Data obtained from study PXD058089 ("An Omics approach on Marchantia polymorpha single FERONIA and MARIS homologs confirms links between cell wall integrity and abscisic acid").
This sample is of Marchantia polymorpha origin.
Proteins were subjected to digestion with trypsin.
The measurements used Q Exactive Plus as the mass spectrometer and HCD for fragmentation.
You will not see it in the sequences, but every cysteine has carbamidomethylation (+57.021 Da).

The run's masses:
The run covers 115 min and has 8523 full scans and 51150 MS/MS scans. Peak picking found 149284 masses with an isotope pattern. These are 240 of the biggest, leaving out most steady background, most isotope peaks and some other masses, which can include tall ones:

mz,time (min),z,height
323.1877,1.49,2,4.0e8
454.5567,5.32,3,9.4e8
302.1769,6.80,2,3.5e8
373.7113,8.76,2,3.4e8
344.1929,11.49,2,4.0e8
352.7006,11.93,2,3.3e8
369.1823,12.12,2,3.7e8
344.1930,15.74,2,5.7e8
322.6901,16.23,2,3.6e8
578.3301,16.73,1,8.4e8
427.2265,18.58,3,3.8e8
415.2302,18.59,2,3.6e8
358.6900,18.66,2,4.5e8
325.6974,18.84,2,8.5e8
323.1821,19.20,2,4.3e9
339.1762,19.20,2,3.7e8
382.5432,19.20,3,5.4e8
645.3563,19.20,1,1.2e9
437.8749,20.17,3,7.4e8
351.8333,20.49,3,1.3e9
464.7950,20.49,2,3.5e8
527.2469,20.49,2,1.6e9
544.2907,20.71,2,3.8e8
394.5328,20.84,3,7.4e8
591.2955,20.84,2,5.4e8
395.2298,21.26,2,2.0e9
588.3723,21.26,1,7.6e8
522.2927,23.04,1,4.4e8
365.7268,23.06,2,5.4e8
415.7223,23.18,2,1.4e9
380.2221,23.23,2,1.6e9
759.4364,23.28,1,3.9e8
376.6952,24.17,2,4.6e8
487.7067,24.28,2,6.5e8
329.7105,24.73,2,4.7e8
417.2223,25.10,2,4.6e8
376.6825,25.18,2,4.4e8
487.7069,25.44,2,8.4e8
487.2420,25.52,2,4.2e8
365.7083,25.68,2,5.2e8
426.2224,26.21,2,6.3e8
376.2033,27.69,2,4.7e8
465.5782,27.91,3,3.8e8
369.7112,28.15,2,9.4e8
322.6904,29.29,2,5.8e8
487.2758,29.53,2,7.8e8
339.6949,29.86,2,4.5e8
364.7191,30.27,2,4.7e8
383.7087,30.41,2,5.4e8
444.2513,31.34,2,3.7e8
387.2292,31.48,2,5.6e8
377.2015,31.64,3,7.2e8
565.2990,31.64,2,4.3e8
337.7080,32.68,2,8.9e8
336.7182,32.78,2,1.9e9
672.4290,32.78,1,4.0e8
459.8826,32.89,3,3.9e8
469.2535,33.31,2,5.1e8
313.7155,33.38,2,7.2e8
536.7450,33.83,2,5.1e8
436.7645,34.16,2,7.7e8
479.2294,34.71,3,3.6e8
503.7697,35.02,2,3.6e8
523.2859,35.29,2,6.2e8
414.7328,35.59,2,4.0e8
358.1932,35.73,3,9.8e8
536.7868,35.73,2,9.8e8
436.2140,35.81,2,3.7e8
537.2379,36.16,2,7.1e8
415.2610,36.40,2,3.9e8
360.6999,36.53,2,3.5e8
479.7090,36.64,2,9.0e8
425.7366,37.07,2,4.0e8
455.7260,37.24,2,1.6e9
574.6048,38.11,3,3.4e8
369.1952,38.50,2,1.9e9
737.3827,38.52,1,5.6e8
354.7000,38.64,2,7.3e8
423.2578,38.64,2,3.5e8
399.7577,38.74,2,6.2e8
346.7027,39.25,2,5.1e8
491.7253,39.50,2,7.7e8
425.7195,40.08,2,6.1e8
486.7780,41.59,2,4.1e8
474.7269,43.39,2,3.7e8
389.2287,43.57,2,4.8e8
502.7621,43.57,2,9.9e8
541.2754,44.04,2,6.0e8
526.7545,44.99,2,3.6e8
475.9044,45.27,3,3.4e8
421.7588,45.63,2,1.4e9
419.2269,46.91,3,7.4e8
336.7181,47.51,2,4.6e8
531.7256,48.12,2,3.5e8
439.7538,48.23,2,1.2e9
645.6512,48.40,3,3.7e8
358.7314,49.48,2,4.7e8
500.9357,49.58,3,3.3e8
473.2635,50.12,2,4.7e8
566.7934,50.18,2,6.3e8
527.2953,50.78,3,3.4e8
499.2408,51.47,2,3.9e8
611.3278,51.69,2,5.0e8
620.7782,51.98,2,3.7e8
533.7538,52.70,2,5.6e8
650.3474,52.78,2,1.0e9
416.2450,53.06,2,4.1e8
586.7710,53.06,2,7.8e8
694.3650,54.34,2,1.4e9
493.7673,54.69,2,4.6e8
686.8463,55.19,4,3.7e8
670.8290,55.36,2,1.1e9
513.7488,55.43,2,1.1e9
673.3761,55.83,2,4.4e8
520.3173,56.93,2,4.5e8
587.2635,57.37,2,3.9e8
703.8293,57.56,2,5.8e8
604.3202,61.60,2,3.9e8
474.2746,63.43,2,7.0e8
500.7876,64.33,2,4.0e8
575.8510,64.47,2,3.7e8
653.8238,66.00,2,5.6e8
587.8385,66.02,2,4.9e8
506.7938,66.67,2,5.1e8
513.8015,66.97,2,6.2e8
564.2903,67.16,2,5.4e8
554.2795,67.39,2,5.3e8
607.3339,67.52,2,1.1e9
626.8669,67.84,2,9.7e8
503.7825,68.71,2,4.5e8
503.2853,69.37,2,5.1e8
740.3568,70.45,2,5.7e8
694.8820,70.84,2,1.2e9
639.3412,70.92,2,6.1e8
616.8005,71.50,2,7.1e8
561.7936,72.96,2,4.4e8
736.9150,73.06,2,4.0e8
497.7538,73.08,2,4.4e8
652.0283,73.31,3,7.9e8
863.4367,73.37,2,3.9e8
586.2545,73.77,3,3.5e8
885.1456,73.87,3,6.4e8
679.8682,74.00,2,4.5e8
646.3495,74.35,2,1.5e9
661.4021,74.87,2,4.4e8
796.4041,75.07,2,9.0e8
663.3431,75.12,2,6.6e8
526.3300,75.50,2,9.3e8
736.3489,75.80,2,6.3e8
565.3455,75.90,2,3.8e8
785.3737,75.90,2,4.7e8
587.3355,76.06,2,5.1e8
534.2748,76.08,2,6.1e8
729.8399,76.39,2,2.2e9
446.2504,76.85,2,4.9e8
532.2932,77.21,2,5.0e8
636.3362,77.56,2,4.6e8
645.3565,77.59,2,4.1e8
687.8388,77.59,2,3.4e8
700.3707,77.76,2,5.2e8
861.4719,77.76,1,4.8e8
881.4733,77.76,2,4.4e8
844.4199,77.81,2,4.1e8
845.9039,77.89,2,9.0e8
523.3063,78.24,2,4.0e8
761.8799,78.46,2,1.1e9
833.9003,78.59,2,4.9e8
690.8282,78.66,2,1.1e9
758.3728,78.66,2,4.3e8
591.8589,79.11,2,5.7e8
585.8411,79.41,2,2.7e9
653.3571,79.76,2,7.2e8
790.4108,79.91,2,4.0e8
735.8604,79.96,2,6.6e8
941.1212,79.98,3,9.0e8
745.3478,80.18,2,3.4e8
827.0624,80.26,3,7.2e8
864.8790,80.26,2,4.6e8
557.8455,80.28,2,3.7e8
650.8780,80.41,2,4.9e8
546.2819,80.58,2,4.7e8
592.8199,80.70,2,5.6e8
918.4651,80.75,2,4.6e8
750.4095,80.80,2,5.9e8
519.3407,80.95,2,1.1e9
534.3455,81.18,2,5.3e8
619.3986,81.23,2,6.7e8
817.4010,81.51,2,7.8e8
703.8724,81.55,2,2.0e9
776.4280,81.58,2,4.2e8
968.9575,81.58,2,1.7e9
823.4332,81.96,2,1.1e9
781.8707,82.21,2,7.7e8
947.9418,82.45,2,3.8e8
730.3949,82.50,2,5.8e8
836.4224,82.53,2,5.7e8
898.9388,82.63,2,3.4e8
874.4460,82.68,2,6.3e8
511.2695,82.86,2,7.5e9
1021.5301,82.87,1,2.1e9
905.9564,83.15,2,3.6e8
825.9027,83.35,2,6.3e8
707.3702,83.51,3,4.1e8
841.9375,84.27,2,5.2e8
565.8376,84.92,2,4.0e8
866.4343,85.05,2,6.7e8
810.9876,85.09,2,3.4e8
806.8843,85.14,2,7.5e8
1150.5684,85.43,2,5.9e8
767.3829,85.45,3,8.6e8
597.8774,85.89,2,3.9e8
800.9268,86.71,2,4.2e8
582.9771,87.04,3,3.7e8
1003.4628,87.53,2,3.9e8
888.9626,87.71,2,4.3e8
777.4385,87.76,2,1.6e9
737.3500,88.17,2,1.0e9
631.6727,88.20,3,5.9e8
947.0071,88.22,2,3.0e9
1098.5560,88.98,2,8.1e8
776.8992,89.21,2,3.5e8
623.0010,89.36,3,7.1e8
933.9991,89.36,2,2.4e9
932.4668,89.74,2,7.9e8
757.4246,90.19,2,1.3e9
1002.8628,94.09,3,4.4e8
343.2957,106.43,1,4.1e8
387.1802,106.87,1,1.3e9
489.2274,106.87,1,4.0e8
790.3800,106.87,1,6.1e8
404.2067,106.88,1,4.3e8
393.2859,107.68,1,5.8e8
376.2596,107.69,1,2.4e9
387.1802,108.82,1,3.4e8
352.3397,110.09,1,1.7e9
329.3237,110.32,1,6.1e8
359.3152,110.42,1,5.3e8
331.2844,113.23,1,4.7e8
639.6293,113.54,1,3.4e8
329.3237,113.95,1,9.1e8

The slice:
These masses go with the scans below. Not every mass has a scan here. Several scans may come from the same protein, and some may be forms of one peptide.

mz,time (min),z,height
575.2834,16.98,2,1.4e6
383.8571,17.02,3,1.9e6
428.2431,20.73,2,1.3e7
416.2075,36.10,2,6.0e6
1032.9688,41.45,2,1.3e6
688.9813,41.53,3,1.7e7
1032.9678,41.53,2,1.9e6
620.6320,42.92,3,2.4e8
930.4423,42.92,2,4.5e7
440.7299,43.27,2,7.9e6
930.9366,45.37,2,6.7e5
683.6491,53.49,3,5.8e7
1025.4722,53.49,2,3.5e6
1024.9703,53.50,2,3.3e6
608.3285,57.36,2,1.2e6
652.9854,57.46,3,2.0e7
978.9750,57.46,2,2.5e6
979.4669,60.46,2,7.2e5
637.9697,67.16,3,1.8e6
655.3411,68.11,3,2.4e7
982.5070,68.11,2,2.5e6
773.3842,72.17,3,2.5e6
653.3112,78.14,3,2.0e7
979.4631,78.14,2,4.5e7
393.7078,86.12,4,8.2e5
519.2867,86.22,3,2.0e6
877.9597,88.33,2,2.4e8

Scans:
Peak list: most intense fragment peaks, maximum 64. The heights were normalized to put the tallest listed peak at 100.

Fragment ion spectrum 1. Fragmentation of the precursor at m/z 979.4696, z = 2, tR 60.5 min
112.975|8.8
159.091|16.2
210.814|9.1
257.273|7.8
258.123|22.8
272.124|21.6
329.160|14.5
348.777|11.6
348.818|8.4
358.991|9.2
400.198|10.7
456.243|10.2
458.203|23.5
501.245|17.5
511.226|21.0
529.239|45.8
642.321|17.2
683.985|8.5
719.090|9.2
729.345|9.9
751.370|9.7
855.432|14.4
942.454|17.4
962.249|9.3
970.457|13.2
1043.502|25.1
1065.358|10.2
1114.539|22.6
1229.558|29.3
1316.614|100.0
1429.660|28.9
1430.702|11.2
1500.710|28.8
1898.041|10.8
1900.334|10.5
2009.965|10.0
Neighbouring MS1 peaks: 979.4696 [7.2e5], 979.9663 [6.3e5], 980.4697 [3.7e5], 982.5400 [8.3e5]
Assignments:
855.43,y8
942.45,y9
1043.50,y10
1114.54,y11
1229.56,y12
1316.61,y13
1429.66,y14
1500.71,y15
272.12,b3
458.20,b4
529.24,b5
642.32,b6
729.35,b7
511.23,b5-H2O
501.25,a5
970.46,precursor-H2O++
258.12,int AW
329.16,int AAW
400.20,int AAWA
159.09,imm(W)
Peptide: EAAWAISN(+0.98)ATSGGTHDQIK
Confidence: very strong, 99%
Source protein: Importin subunit alpha (AXG93_154s1720, A0A176VIB3)

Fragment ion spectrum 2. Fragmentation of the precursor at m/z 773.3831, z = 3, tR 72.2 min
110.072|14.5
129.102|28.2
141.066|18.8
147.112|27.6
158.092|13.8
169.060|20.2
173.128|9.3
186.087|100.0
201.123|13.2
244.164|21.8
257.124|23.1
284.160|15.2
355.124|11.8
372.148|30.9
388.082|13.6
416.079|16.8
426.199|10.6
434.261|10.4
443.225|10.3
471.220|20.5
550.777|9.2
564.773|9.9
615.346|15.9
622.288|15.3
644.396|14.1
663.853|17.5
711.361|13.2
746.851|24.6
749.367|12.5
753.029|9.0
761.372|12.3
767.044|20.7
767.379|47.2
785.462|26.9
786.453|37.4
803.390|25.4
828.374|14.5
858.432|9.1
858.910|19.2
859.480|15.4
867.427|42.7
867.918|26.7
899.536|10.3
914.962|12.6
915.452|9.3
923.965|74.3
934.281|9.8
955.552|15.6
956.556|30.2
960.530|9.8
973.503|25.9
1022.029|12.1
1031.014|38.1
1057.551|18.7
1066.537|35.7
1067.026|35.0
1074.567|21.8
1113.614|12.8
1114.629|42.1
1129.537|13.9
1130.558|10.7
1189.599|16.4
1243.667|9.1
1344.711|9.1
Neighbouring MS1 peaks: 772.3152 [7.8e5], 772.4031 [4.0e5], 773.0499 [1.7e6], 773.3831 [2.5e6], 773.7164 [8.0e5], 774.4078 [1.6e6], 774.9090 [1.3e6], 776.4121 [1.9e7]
Assignments: none
Peptide: no confident match

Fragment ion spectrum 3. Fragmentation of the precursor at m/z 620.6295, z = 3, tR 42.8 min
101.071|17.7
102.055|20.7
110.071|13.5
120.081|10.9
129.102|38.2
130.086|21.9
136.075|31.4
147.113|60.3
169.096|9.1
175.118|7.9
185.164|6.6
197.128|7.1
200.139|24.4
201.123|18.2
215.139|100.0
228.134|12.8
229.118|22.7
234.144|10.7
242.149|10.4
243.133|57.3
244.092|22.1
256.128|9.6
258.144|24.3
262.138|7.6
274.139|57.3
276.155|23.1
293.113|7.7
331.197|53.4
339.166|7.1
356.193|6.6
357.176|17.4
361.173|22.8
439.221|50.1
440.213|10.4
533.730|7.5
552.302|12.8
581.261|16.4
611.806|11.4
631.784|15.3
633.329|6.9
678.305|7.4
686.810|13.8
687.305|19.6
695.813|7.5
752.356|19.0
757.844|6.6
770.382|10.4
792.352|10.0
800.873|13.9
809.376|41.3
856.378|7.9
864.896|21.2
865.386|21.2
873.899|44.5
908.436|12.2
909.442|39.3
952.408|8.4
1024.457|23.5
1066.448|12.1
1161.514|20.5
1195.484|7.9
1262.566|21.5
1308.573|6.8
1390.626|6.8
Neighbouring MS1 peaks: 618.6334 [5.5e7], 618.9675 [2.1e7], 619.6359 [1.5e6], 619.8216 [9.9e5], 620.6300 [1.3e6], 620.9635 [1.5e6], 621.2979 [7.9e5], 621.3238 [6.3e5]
Assignments:
147.11,y1
276.16,y2
439.22,y3
552.30,y4
1024.46,y8
1161.51,y9
581.26,y9++
1262.57,y10
631.78,y10++
1390.63,y11
695.81,y11++
752.36,y12++
809.38,y13++
873.90,y14++
243.13,b2
357.18,b3
1308.57,b11
129.10,y1-H2O
130.09,y1-NH3
258.14,y2-H2O
686.81,y11-H2O++
687.31,y11-NH3++
864.90,y14-H2O++
865.39,y14-NH3++
339.17,b3-H2O
215.14,a2
200.14,int NL-CO
228.13,int NL
242.15,int LQ
244.09,int EN
293.11,int YE
356.19,int NLQ
101.07,imm(Q)
102.06,imm(E)
110.07,imm(H)
136.08,imm(Y)
Peptide: IENLQTHDNNEIYEK
Confidence: very strong, 99%
Source protein: Importin subunit alpha (AXG93_154s1720, A0A176VIB3)

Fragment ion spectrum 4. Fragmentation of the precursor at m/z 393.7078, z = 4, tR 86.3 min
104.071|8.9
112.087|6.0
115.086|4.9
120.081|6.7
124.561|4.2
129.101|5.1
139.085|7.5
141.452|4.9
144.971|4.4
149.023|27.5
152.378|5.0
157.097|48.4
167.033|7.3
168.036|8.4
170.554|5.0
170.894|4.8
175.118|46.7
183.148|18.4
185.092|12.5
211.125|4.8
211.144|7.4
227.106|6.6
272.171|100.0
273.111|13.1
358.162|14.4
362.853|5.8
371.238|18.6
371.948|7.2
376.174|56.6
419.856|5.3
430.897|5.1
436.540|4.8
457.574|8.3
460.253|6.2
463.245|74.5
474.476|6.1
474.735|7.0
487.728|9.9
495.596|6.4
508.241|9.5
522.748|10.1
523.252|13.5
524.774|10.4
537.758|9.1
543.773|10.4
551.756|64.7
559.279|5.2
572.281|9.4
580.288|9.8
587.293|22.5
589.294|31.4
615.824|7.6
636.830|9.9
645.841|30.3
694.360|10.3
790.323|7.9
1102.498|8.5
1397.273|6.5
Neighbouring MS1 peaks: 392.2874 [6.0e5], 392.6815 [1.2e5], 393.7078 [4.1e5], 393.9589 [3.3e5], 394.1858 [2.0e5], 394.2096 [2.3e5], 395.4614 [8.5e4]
Assignments:
175.12,y1
272.17,y2
371.24,y3
524.77,y10++
589.29,y11++
645.84,y12++
694.36,y13++
371.95,y14++++
185.09,b2
790.32,b7
1102.50,b11
580.29,y11-H2O++
636.83,y12-H2O++
157.10,a2
112.09,imm(R-NH3)
Peptide: SPPIEEVIAAGVVPR with a calcium ion in place of two protons (+37.947 Da) (unlocalised)
Confidence: strong, 90%
Source protein: Importin subunit alpha (AXG93_154s1720, A0A176VIB3)

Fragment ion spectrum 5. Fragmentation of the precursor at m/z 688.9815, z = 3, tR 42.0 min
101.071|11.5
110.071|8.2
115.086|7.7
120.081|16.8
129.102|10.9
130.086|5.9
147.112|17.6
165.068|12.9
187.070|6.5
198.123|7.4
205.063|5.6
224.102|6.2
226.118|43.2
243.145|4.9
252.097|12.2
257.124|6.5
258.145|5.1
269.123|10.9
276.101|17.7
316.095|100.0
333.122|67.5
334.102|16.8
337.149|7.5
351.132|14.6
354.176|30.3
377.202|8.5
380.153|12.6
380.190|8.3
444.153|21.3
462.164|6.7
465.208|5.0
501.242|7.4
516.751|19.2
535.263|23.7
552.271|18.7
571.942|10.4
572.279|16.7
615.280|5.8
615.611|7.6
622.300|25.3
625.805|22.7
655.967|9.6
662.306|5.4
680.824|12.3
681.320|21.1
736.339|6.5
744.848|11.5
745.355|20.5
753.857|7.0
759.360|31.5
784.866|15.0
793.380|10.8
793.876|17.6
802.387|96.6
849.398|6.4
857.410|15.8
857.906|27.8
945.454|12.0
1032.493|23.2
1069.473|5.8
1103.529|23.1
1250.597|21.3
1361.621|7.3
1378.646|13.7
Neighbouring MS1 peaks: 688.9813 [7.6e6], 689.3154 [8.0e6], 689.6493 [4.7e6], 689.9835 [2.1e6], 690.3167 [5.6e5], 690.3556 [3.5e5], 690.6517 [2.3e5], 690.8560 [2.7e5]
Assignments:
147.11,y1
377.20,y3
535.26,y5
622.30,y6
759.36,y7
380.19,y7++
945.45,y9
1032.49,y10
516.75,y10++
1103.53,y11
552.27,y11++
1250.60,y12
625.81,y12++
1378.65,y13
753.86,y14++
802.39,y15++
187.07,b2
334.10,b3
462.16,b4
129.10,y1-H2O
130.09,y1-NH3
258.15,y2-H2O
1361.62,y13-NH3
680.82,y13-H2O++
681.32,y13-NH3++
744.85,y14-H2O++
745.36,y14-NH3++
793.38,y15-H2O++
793.88,y15-NH3++
857.41,y16-H2O++
857.91,y16-NH3++
316.10,b3-H2O
444.15,b4-H2O
198.12,int QP-CO
205.06,int GM(+15.99)
226.12,int QP
257.12,int QQ
276.10,int M(+15.99)Q
333.12,int GM(+15.99)Q
354.18,int QPQ
501.24,int PQQF
572.28,int PQQFA
101.07,imm(Q)
110.07,imm(H)
120.08,imm(F)
Peptide: EGM(+15.99)QPQQFASSVHSSATEK
Confidence: very strong, 99%
Source protein: Importin subunit alpha (AXG93_154s1720, A0A176VIB3)

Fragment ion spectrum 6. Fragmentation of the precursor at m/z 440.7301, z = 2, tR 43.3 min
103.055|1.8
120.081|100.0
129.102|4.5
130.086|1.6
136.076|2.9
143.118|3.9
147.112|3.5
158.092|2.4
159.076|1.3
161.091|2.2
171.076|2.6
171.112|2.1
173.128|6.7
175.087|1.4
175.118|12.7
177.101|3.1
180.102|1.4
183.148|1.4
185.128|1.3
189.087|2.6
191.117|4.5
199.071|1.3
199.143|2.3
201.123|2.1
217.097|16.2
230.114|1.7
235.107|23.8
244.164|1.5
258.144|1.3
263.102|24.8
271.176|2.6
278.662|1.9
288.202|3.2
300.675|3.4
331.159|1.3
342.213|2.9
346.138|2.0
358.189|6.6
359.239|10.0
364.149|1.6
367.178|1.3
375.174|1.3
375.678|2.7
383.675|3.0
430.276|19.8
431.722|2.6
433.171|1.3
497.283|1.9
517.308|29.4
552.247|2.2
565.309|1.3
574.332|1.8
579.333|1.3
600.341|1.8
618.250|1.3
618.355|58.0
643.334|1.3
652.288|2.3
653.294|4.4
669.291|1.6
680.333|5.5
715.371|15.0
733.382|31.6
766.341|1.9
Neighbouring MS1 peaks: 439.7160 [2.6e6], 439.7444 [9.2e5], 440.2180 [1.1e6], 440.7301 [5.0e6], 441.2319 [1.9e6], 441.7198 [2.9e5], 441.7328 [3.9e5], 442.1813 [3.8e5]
Assignments:
175.12,y1
288.20,y2
359.24,y3
430.28,y4
517.31,y5
618.36,y6
733.38,y7
263.10,b2
364.15,b3
158.09,y1-NH3
271.18,y2-NH3
342.21,y3-NH3
600.34,y6-H2O
300.68,y6-H2O++
715.37,y7-H2O
358.19,y7-H2O++
346.14,b3-H2O
433.17,b4-H2O
235.11,a2
431.72,precursor-H2O++
159.08,int SA
161.09,int TS-CO
171.08,int TS-H2O
185.13,int AL
189.09,int TS
230.11,int SAA
331.16,int TSAA
120.08,imm(F)
Peptide: FDTSAALR
Confidence: very strong, 99%
Source protein: tRNA pseudouridine(55) synthase (AXG93_3037s1060, A0A176WMS7)

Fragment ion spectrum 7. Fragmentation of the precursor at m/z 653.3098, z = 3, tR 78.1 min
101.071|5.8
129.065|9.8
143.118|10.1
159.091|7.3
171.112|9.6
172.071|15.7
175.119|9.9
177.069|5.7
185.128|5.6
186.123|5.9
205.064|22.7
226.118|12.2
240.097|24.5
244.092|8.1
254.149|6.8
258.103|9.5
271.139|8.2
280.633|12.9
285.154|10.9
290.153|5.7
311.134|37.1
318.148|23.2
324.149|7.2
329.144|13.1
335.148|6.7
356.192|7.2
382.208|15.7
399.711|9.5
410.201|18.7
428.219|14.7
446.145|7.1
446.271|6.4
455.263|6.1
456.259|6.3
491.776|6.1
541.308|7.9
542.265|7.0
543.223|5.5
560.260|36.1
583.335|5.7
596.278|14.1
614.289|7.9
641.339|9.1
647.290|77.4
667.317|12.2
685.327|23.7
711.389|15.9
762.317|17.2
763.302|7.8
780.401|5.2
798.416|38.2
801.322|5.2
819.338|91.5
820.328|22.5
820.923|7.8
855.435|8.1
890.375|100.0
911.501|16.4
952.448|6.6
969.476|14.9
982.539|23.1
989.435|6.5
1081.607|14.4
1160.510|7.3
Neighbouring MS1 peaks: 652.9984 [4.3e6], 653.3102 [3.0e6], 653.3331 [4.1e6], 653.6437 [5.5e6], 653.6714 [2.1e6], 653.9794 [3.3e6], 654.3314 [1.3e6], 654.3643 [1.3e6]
Assignments:
175.12,y1
335.15,y2
560.26,y4
280.63,y4++
647.29,y5
324.15,y5++
762.32,y6
819.34,y7
890.38,y8
989.44,y9
1160.51,y11
329.14,b3
614.29,b5
685.33,b6
798.42,b7
855.44,b8
969.48,b9
801.32,y7-H2O
240.10,b2-H2O
311.13,b3-H2O
410.20,b4-H2O
596.28,b5-H2O
667.32,b6-H2O
780.40,b7-H2O
952.45,b9-NH3
129.07,int AG
143.12,int AV-CO
171.11,int AV
172.07,int GN
185.13,int AL
226.12,int PQ
244.09,int AGD
271.14,int GNV
285.15,int LGN
356.19,int ALGN
101.07,imm(Q)
159.09,imm(W)
Peptide: EQAVWALGNVAGDSPQCR
Confidence: very strong, 99%
Source protein: Importin subunit alpha (AXG93_154s1720, A0A176VIB3)

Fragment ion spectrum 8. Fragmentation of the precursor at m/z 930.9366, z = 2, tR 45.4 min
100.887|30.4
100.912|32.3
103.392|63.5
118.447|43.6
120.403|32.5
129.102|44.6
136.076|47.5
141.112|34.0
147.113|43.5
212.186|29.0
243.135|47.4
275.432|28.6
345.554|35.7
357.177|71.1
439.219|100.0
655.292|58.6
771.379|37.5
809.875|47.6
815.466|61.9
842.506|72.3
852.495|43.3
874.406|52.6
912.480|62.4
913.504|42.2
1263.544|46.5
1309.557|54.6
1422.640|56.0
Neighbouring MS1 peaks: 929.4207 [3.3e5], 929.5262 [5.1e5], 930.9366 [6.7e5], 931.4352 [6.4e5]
Against scan 3, this peptide measures about 0.99 Da heavier. The peaks in common include scan 3's b2, b3, y1 and y3. Shifted by that mass, divided by the ion's charge: that scan's b11 to 1309.56, y10 to 1263.54, y13++ to 809.88, y14++ to 874.41.
Assignments:
147.11,y1
439.22,y3
1263.54,y10
809.88,y13++
874.41,y14++
243.14,b2
357.18,b3
1309.56,b11
655.29,b11++
1422.64,b12
129.10,y1-H2O
136.08,imm(Y)
Peptide: IENLQTHDN(+0.98)NEIYEK
Confidence: weak, 50%
Alternatives: IENLQTHDNN(+0.98)EIYEK - weak, 40%
Localization is not certain.
Source protein: Importin subunit alpha (AXG93_154s1720, A0A176VIB3)

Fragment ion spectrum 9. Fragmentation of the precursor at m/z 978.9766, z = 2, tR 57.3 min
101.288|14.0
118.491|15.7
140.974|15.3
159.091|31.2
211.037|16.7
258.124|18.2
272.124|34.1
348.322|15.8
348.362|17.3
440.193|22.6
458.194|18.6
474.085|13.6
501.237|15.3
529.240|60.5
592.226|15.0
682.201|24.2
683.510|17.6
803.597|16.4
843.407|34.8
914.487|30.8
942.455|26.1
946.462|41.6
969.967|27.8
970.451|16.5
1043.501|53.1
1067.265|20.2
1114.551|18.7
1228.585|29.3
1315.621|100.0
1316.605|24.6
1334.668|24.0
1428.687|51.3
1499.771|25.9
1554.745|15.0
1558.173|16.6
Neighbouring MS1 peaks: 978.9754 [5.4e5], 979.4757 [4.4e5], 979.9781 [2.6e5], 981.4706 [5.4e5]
Against scan 1, the neutral mass is about 0.99 Da lighter. Recurring here: scan 1's b3, b5, y9, y10 and y11. Shifted by that mass: that scan's y12 to 1228.59, y13 to 1315.62, y14 to 1428.69.
Assignments:
942.46,y9
1043.50,y10
1114.55,y11
1228.59,y12
1315.62,y13
1428.69,y14
1499.77,y15
272.12,b3
529.24,b5
843.41,b8
440.19,b4-H2O
969.97,precursor-H2O++
970.45,precursor-NH3++
258.12,int AW
159.09,imm(W)
Peptide: EAAWAISNATSGGTHDQIK
Confidence: strong, 90%
Source protein: Importin subunit alpha (AXG93_154s1720, A0A176VIB3)

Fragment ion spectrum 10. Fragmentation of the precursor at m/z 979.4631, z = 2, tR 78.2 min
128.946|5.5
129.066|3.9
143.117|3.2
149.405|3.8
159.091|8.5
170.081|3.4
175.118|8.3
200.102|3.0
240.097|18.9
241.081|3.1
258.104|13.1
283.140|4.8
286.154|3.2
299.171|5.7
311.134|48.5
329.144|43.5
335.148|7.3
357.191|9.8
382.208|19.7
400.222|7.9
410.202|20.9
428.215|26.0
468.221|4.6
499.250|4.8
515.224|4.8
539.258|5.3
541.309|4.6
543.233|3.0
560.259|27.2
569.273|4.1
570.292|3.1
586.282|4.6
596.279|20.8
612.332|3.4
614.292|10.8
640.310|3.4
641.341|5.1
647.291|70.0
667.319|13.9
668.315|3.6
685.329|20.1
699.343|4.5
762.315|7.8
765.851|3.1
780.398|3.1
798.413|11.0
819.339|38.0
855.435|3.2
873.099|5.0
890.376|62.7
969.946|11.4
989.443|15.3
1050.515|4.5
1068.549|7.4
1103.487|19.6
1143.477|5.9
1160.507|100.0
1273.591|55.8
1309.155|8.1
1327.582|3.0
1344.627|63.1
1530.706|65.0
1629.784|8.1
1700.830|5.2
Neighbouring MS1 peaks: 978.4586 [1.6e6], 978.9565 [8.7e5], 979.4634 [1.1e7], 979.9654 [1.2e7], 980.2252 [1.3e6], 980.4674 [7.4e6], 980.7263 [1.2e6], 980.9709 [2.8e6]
The same neutral mass as scan 7, at another charge and at about the same time. Recurring here: scan 7's y2, y4, y5, y6, y7, y8, y9 and y11.
Assignments:
175.12,y1
335.15,y2
560.26,y4
647.29,y5
762.32,y6
819.34,y7
890.38,y8
989.44,y9
1103.49,y10
1160.51,y11
1273.59,y12
1344.63,y13
1530.71,y14
765.85,y14++
1629.78,y15
258.10,b2
329.14,b3
428.22,b4
614.29,b5
685.33,b6
798.41,b7
855.44,b8
1068.55,b10
543.23,y4-NH3
1143.48,y11-NH3
240.10,b2-H2O
241.08,b2-NH3
311.13,b3-H2O
410.20,b4-H2O
596.28,b5-H2O
667.32,b6-H2O
780.40,b7-H2O
129.07,int AG
200.10,int QA
286.15,int VW
299.17,int QAV
357.19,int AVW
159.09,imm(W)
Peptide: EQAVWALGNVAGDSPQCR
Confidence: very strong, 99%
Source protein: Importin subunit alpha (AXG93_154s1720, A0A176VIB3)

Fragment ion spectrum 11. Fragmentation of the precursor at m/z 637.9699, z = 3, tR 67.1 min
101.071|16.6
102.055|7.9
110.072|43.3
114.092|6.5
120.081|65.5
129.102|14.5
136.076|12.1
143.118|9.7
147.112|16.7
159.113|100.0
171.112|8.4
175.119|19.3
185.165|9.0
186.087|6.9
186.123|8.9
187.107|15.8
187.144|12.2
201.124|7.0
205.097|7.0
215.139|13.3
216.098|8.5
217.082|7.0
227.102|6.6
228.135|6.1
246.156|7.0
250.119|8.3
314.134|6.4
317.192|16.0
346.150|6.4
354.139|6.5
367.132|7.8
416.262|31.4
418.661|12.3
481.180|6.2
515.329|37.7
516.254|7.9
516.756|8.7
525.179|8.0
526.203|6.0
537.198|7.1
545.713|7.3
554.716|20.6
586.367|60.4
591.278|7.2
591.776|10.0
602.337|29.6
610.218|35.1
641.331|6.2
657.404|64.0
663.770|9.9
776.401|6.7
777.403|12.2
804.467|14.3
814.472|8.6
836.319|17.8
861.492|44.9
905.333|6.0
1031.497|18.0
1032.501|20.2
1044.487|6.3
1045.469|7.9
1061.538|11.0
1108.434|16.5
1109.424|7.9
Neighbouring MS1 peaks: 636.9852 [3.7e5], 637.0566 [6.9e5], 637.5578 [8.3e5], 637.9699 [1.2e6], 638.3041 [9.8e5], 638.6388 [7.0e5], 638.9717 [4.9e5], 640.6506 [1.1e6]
Assignments:
175.12,y1
246.16,y2
317.19,y3
416.26,y4
515.33,y5
586.37,y6
657.40,y7
804.47,y8
861.49,y9
367.13,b4
481.18,b5
610.22,b6
354.14,b7++
836.32,b8
418.66,b8++
526.20,b10++
1108.43,b11
554.72,b11++
663.77,b13++
905.33,b9-H2O
545.71,b11-H2O++
143.12,int AV-CO
171.11,int AV
186.09,int QG
205.10,int GF
216.10,int SQ
217.08,int ES
227.10,int EP
314.13,int PES
101.07,imm(Q)
102.06,imm(E)
110.07,imm(H)
120.08,imm(F)
Peptide: N(+0.98)GGHNEPESQGFAAVVAAR
Confidence: strong, 95%
Source protein: tRNA pseudouridine(55) synthase (AXG93_3037s1060, A0A176WMS7)

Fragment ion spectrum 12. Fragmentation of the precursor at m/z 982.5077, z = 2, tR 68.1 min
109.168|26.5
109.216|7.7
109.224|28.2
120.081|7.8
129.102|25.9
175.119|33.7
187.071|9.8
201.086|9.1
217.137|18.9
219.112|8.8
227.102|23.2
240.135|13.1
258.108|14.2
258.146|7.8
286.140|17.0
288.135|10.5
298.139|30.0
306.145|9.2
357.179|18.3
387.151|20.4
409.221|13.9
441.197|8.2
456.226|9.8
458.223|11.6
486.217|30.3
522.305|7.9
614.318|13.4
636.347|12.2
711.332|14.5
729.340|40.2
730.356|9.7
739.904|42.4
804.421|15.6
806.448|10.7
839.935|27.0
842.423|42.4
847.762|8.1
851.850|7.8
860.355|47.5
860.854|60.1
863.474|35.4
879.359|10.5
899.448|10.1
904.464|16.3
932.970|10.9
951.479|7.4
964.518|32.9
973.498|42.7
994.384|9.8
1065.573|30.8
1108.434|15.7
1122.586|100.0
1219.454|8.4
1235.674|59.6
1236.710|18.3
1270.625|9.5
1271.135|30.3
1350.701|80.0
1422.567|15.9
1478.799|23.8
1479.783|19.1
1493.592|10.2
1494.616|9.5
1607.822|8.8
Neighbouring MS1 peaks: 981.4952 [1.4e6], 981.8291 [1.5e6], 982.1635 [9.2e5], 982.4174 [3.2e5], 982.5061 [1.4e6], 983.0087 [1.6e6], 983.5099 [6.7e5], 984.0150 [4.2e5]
Assignments:
175.12,y1
409.22,y3
522.31,y4
636.35,y5
806.45,y7
863.47,y8
964.52,y9
1065.57,y10
1122.59,y11
1235.67,y12
1350.70,y13
1478.80,y14
739.90,y14++
1607.82,y15
804.42,y15++
839.94,y16++
904.46,y17++
932.97,y18++
286.14,b3
357.18,b4
486.22,b5
614.32,b6
729.34,b7
842.42,b8
899.45,b9
711.33,b7-H2O
129.10,a2
258.15,a3
458.22,a5
973.50,precursor-H2O++
187.07,int GE
201.09,int EA
258.11,int GEA
387.15,int GEAE
Peptide: VGEAEKDLGTTGGINLYAR
Confidence: very strong, 99%
Source protein: Importin subunit alpha (AXG93_154s1720, A0A176VIB3)

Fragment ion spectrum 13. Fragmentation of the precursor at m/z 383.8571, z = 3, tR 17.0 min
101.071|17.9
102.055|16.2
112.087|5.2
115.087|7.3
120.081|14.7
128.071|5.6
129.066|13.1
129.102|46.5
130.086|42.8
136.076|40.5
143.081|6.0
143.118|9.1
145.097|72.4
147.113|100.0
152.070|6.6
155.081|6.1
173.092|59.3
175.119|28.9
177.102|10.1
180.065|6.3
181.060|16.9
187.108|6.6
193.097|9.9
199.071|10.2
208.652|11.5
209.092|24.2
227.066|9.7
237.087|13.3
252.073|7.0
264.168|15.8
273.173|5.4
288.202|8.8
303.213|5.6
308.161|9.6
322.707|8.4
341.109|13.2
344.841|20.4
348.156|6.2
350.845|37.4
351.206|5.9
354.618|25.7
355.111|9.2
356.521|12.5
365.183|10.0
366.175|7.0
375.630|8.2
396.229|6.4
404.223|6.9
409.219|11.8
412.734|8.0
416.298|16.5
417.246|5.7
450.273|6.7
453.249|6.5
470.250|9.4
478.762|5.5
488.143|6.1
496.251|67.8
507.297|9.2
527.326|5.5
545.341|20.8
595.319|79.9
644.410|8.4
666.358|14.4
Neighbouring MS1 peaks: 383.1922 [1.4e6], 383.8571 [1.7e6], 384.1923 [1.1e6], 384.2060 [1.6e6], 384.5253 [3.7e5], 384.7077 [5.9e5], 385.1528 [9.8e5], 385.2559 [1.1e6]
Assignments:
147.11,y1
303.21,y2
416.30,y3
208.65,y3++
545.34,y4
273.17,y4++
644.41,y5
322.71,y5++
396.23,y6++
453.25,y7++
129.10,y1-H2O
130.09,y1-NH3
527.33,y4-H2O
264.17,y4-H2O++
227.07,b2-H2O
341.11,b3-H2O
488.14,b4-H2O
102.06,a1
112.09,imm(R-NH3)
Peptide: EDNM(+15.99)VEIRK
Confidence: very strong, 99%
Source protein: Importin subunit alpha (AXG93_154s1720, A0A176VIB3)

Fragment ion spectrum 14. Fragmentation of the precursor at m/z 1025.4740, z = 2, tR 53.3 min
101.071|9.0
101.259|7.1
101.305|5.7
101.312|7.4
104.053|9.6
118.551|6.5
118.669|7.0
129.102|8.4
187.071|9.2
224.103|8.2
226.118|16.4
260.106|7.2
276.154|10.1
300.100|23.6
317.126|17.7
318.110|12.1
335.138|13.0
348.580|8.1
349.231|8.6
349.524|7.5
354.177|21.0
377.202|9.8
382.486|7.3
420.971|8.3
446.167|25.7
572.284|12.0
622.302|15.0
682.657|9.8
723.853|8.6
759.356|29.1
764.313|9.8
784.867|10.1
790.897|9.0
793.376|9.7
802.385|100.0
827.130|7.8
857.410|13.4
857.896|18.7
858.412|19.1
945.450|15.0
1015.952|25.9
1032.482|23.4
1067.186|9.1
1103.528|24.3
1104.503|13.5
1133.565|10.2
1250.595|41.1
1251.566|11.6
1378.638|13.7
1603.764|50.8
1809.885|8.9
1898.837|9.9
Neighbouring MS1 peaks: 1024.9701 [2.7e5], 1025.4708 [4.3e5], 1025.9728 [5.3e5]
Assignments:
276.15,y2
377.20,y3
622.30,y6
759.36,y7
945.45,y9
1032.48,y10
1103.53,y11
1250.60,y12
1378.64,y13
1603.76,y15
802.39,y15++
187.07,b2
318.11,b3
446.17,b4
129.10,y1-H2O
793.38,y15-H2O++
857.41,y16-H2O++
857.90,y16-NH3++
300.10,b3-H2O
1015.95,precursor-H2O++
226.12,int QP
260.11,int MQ
317.13,int GMQ
354.18,int QPQ
572.28,int PQQFA
101.07,imm(Q)
104.05,imm(M)
Peptide: EGMQPQQFASSVHSSATEK isolated at M+1
Confidence: very strong, 99%
Source protein: Importin subunit alpha (AXG93_154s1720, A0A176VIB3)

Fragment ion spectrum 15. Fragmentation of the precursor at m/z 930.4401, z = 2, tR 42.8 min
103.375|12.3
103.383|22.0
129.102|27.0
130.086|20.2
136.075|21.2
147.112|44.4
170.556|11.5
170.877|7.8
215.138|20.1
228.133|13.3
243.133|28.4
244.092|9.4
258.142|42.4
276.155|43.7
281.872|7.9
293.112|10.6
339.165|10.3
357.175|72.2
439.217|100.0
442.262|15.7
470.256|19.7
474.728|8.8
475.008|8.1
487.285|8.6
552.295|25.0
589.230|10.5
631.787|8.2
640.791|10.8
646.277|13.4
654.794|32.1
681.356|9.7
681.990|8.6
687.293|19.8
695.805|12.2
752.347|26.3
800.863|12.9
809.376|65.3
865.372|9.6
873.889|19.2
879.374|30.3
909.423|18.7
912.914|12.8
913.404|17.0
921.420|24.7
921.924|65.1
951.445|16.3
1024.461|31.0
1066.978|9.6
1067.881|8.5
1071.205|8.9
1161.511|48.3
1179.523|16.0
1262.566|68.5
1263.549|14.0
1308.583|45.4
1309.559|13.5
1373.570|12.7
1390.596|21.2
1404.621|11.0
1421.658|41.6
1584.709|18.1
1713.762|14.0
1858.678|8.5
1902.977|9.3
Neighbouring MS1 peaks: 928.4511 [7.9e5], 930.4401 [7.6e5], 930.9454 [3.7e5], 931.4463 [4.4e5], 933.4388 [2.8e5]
The same neutral mass as scan 3, at another charge and at about the same time. Recurring here: that scan's y9, y10, y10++, y11, y11++, y12++, y13++ and y14++.
Assignments:
147.11,y1
276.16,y2
439.22,y3
552.30,y4
681.36,y5
909.42,y7
1024.46,y8
1161.51,y9
1262.57,y10
631.79,y10++
1390.60,y11
695.81,y11++
752.35,y12++
809.38,y13++
873.89,y14++
243.13,b2
357.18,b3
470.26,b4
951.45,b8
1179.52,b10
1308.58,b11
654.79,b11++
1421.66,b12
1584.71,b13
1713.76,b14
129.10,y1-H2O
130.09,y1-NH3
258.14,y2-H2O
1373.57,y11-NH3
687.29,y11-NH3++
800.86,y13-NH3++
865.37,y14-NH3++
339.17,b3-H2O
646.28,b11-NH3++
1404.62,b12-NH3
215.14,a2
442.26,a4
921.42,precursor-H2O++
921.92,precursor-NH3++
228.13,int NL
244.09,int EN
293.11,int YE
136.08,imm(Y)
Peptide: IENLQTHDNNEIYEK
Confidence: very strong, 99%
Source protein: Importin subunit alpha (AXG93_154s1720, A0A176VIB3)

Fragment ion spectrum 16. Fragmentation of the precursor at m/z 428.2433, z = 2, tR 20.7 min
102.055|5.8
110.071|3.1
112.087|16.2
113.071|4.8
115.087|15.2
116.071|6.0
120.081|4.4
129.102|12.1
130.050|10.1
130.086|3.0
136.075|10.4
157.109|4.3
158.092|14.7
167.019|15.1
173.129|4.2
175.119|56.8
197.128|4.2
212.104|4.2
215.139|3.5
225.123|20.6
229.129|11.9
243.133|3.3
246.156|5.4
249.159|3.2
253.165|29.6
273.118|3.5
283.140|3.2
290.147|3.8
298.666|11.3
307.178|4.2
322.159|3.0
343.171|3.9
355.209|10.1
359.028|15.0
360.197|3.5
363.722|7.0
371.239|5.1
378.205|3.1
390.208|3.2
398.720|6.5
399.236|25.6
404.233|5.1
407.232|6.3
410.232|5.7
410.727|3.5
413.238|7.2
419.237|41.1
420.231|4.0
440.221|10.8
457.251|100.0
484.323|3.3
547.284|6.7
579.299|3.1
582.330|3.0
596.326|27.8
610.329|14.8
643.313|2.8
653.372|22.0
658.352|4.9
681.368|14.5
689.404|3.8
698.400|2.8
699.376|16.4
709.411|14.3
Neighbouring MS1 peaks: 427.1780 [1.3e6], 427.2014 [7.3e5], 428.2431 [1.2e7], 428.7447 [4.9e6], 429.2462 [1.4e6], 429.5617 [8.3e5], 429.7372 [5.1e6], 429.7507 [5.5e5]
Assignments:
175.12,y1
246.16,y2
360.20,y3
457.25,y4
229.13,y4++
307.18,y5++
363.72,y6++
130.05,b1
243.13,b2
399.24,b3
610.33,b5
681.37,b6
157.11,y1-H2O
158.09,y1-NH3
343.17,y3-NH3
440.22,y4-NH3
596.33,y5-NH3
298.67,y5-NH3++
709.41,y6-NH3
355.21,y6-NH3++
225.12,b2-H2O
102.06,a1
215.14,a2
371.24,a3
653.37,a6
419.24,precursor-H2O++
212.10,int PN
283.14,int PNA
112.09,imm(R-NH3)
Peptide: (+42.01)-SLRPNAR
Confidence: very strong, 99%
Source protein: Importin subunit alpha (AXG93_154s1720, A0A176VIB3)

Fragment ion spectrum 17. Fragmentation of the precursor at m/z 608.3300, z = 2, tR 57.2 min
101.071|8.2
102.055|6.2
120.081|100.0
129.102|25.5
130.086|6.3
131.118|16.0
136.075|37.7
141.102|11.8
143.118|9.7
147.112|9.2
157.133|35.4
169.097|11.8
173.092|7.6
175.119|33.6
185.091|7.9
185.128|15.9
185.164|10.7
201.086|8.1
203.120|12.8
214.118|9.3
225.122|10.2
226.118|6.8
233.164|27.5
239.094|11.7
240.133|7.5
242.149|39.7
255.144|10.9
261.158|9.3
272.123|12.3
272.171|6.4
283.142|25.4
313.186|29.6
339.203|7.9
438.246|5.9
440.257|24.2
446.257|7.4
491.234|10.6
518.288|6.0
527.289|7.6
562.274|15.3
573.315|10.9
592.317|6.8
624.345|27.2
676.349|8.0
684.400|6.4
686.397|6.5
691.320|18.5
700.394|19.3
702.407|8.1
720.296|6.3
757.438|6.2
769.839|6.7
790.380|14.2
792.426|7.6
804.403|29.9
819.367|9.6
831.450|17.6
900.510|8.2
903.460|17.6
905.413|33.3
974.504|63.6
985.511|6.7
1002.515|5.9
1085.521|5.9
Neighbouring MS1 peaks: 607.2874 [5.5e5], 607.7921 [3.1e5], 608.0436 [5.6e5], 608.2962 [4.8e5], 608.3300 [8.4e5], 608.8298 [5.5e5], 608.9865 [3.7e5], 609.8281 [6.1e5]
Assignments:
175.12,y1
491.23,y4
562.27,y5
691.32,y6
804.40,y7
903.46,y8
974.50,y9
242.15,b2
313.19,b3
225.12,b2-NH3
101.07,imm(Q)
102.06,imm(E)
Peptide: IQAVIEAGVCR
Confidence: very strong, 99%
Source protein: Importin subunit alpha (AXG93_154s1720, A0A176VIB3)

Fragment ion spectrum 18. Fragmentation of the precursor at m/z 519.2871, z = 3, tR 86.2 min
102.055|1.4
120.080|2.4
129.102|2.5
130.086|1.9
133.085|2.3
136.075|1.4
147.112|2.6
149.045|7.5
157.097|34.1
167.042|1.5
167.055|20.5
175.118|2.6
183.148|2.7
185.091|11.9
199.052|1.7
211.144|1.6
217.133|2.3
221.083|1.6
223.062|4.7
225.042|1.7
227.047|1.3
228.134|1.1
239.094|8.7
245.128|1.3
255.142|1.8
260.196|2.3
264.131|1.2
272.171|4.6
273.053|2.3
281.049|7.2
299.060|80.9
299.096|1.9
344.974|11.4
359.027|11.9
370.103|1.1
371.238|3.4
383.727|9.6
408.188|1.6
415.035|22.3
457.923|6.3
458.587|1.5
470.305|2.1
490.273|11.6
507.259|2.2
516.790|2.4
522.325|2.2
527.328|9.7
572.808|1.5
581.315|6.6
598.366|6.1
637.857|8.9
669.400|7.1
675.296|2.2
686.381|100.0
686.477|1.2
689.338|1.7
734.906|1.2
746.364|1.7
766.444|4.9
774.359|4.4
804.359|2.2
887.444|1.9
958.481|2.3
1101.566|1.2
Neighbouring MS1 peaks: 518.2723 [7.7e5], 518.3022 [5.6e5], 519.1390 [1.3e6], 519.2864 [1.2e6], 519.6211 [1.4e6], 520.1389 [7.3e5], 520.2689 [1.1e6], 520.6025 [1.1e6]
Against scan 4, this peptide measures about 15.96 Da lighter. Shared peaks include scan 4's b2, y1, y2 and y3. Shifted by that mass, divided by the ion's charge: scan 4's b7 to 774.36, y10++ to 516.79, y11++ to 581.32, y12++ to 637.86, y13++ to 686.38.
Assignments:
175.12,y1
272.17,y2
371.24,y3
470.31,y4
527.33,y5
598.37,y6
669.40,y7
516.79,y10++
581.32,y11++
637.86,y12++
686.38,y13++
457.92,y13+++
734.91,y14++
490.27,y14+++
185.09,b2
675.30,b6
774.36,b7
887.44,b8
958.48,b9
255.14,y2-NH3
264.13,b3-H2O
157.10,a2
746.36,a7
183.15,int PI-CO
211.14,int PI
228.13,int AGV
102.06,imm(E)
Peptide: SPPIEEVIAAGVVPR plus a sodium ion in place of a proton (+21.982 Da), site not determined
Confidence: strong, 90%
Source protein: Importin subunit alpha (AXG93_154s1720, A0A176VIB3)

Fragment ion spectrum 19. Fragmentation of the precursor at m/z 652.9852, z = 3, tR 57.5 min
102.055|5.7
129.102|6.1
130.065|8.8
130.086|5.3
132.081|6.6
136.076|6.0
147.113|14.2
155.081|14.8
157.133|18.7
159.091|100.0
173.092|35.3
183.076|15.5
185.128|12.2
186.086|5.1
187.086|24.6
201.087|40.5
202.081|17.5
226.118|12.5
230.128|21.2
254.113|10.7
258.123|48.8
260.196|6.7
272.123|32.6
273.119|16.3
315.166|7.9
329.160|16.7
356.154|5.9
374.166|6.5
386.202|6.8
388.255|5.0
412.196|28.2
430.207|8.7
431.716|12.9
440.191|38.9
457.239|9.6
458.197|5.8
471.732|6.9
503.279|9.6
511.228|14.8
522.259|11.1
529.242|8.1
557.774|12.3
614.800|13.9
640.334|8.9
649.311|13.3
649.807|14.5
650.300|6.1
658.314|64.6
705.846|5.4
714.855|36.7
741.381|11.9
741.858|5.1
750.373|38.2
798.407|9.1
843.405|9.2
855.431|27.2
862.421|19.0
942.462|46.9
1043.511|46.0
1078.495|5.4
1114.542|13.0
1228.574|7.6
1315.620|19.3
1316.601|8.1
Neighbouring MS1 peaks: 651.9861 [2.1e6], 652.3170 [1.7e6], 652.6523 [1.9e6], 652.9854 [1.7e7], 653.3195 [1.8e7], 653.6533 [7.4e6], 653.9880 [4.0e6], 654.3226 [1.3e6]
Same neutral mass as scan 9, in a different charge state and at about the same time. Shared peaks include that scan's b3, b5, b8, y9, y10, y11, y12 and y13.
Assignments:
147.11,y1
260.20,y2
388.26,y3
503.28,y4
640.33,y5
741.38,y6
798.41,y7
855.43,y8
942.46,y9
471.73,y9++
1043.51,y10
522.26,y10++
1114.54,y11
557.77,y11++
1228.57,y12
614.80,y12++
1315.62,y13
658.31,y13++
714.86,y14++
750.37,y15++
201.09,b2
272.12,b3
458.20,b4
529.24,b5
843.41,b8
129.10,y1-H2O
130.09,y1-NH3
649.31,y13-H2O++
649.81,y13-NH3++
705.85,y14-H2O++
741.86,y15-NH3++
183.08,b2-H2O
254.11,b3-H2O
440.19,b4-H2O
511.23,b5-H2O
102.06,a1
173.09,a2
430.21,a4
157.13,int AI-CO
185.13,int AI
186.09,int NA
202.08,int SN
230.13,int AW-CO
258.12,int AW
273.12,int SNA
315.17,int ISN
329.16,int AAW
374.17,int SNAT
386.20,int AISN
159.09,imm(W)
Peptide: EAAWAISNATSGGTHDQIK
Confidence: very strong, 99%
Source protein: Importin subunit alpha (AXG93_154s1720, A0A176VIB3)

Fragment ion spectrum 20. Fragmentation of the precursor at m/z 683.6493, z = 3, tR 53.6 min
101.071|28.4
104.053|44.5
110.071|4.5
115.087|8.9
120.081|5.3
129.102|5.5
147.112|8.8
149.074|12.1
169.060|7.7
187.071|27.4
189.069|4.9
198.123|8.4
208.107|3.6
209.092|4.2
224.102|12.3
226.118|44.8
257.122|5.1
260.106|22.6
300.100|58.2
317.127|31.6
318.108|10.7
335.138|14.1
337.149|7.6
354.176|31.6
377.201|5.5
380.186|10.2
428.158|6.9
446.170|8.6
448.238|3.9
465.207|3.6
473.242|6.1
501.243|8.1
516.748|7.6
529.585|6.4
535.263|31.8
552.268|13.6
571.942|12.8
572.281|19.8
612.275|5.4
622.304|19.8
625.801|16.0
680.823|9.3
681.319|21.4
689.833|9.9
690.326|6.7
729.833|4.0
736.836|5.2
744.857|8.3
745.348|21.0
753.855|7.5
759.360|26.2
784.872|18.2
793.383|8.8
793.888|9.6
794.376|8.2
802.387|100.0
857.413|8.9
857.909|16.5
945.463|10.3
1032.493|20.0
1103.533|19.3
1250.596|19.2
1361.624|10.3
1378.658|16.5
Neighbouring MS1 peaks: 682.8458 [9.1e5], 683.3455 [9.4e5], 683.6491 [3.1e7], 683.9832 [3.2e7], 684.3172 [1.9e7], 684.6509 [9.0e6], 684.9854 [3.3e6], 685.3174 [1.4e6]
Relative to scan 5, this peptide measures about 16.00 Da lighter. The peaks in common include that scan's y10++, y11, y11++, y12, y12++, y13, y14++ and y15++. Moved by the same mass: scan 5's b3 to 318.11, b4 to 446.17.
Assignments:
147.11,y1
377.20,y3
448.24,y4
535.26,y5
622.30,y6
759.36,y7
380.19,y7++
945.46,y9
1032.49,y10
516.75,y10++
1103.53,y11
552.27,y11++
1250.60,y12
625.80,y12++
1378.66,y13
689.83,y13++
753.86,y14++
802.39,y15++
187.07,b2
318.11,b3
446.17,b4
129.10,y1-H2O
1361.62,y13-NH3
680.82,y13-H2O++
681.32,y13-NH3++
744.86,y14-H2O++
745.35,y14-NH3++
793.38,y15-H2O++
857.41,y16-H2O++
857.91,y16-NH3++
169.06,b2-H2O
300.10,b3-H2O
428.16,b4-H2O
189.07,int GM
198.12,int QP-CO
226.12,int QP
257.12,int QQ
260.11,int MQ
317.13,int GMQ
354.18,int QPQ
501.24,int PQQF
572.28,int PQQFA
101.07,imm(Q)
104.05,imm(M)
110.07,imm(H)
120.08,imm(F)
793.89,y15-H2O++ iso1
Peptide: EGMQPQQFASSVHSSATEK
Confidence: very strong, 99%
Source protein: Importin subunit alpha (AXG93_154s1720, A0A176VIB3)

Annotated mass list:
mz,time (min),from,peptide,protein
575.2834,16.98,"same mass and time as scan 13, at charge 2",EDNM(+15.99)VEIRK,Importin subunit alpha (A0A176VIB3)
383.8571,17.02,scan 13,EDNM(+15.99)VEIRK,Importin subunit alpha (A0A176VIB3)
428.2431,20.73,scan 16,(+42.01)-SLRPNAR,Importin subunit alpha (A0A176VIB3)
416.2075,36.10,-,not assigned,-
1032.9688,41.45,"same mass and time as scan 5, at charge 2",EGM(+15.99)QPQQFASSVHSSATEK,Importin subunit alpha (A0A176VIB3)
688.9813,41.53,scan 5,EGM(+15.99)QPQQFASSVHSSATEK,Importin subunit alpha (A0A176VIB3)
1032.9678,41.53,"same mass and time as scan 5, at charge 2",EGM(+15.99)QPQQFASSVHSSATEK,Importin subunit alpha (A0A176VIB3)
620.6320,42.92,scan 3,IENLQTHDNNEIYEK,Importin subunit alpha (A0A176VIB3)
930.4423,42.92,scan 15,IENLQTHDNNEIYEK,Importin subunit alpha (A0A176VIB3)
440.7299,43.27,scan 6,FDTSAALR,tRNA pseudouridine(55) synthase (A0A176WMS7)
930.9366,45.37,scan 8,IENLQTHDN(+0.98)NEIYEK (site uncertain),Importin subunit alpha (A0A176VIB3)
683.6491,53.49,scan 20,EGMQPQQFASSVHSSATEK,Importin subunit alpha (A0A176VIB3)
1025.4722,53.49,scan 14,EGMQPQQFASSVHSSATEK isolated at M+1,Importin subunit alpha (A0A176VIB3)
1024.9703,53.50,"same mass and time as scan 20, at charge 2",EGMQPQQFASSVHSSATEK,Importin subunit alpha (A0A176VIB3)
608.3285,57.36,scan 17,IQAVIEAGVCR,Importin subunit alpha (A0A176VIB3)
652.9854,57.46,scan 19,EAAWAISNATSGGTHDQIK,Importin subunit alpha (A0A176VIB3)
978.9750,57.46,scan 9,EAAWAISNATSGGTHDQIK,Importin subunit alpha (A0A176VIB3)
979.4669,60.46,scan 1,EAAWAISN(+0.98)ATSGGTHDQIK,Importin subunit alpha (A0A176VIB3)
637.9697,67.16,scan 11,N(+0.98)GGHNEPESQGFAAVVAAR,tRNA pseudouridine(55) synthase (A0A176WMS7)
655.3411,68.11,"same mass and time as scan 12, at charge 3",VGEAEKDLGTTGGINLYAR,Importin subunit alpha (A0A176VIB3)
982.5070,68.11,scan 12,VGEAEKDLGTTGGINLYAR,Importin subunit alpha (A0A176VIB3)
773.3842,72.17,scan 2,not assigned,-
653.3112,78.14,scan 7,EQAVWALGNVAGDSPQCR,Importin subunit alpha (A0A176VIB3)
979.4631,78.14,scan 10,EQAVWALGNVAGDSPQCR,Importin subunit alpha (A0A176VIB3)
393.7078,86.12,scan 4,SPPIEEVIAAGVVPR with a calcium ion in place of two protons (+37.947 Da) (unlocalised),Importin subunit alpha (A0A176VIB3)
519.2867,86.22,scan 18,"SPPIEEVIAAGVVPR and a sodium ion in place of a proton (+21.982 Da), position not fixed by the fragments",Importin subunit alpha (A0A176VIB3)
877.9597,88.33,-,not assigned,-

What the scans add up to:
- Scans 1, 3, 4, 5, 7, 8, 9, 10, 12, 13, 14, 15, 16, 17, 18, 19 and 20: 9 peptides of Importin subunit alpha (AXG93_154s1720, A0A176VIB3). These scans cover residues 2-8, 30-38, 51-69, 105-119, 176-193, 277-287, 388-406, 442-460 and 471-485 of its 531 residues.
- Scans 6 and 11: 2 peptides of tRNA pseudouridine(55) synthase (AXG93_3037s1060, A0A176WMS7). These scans cover residues 196-203 and 234-252 of its 619 residues.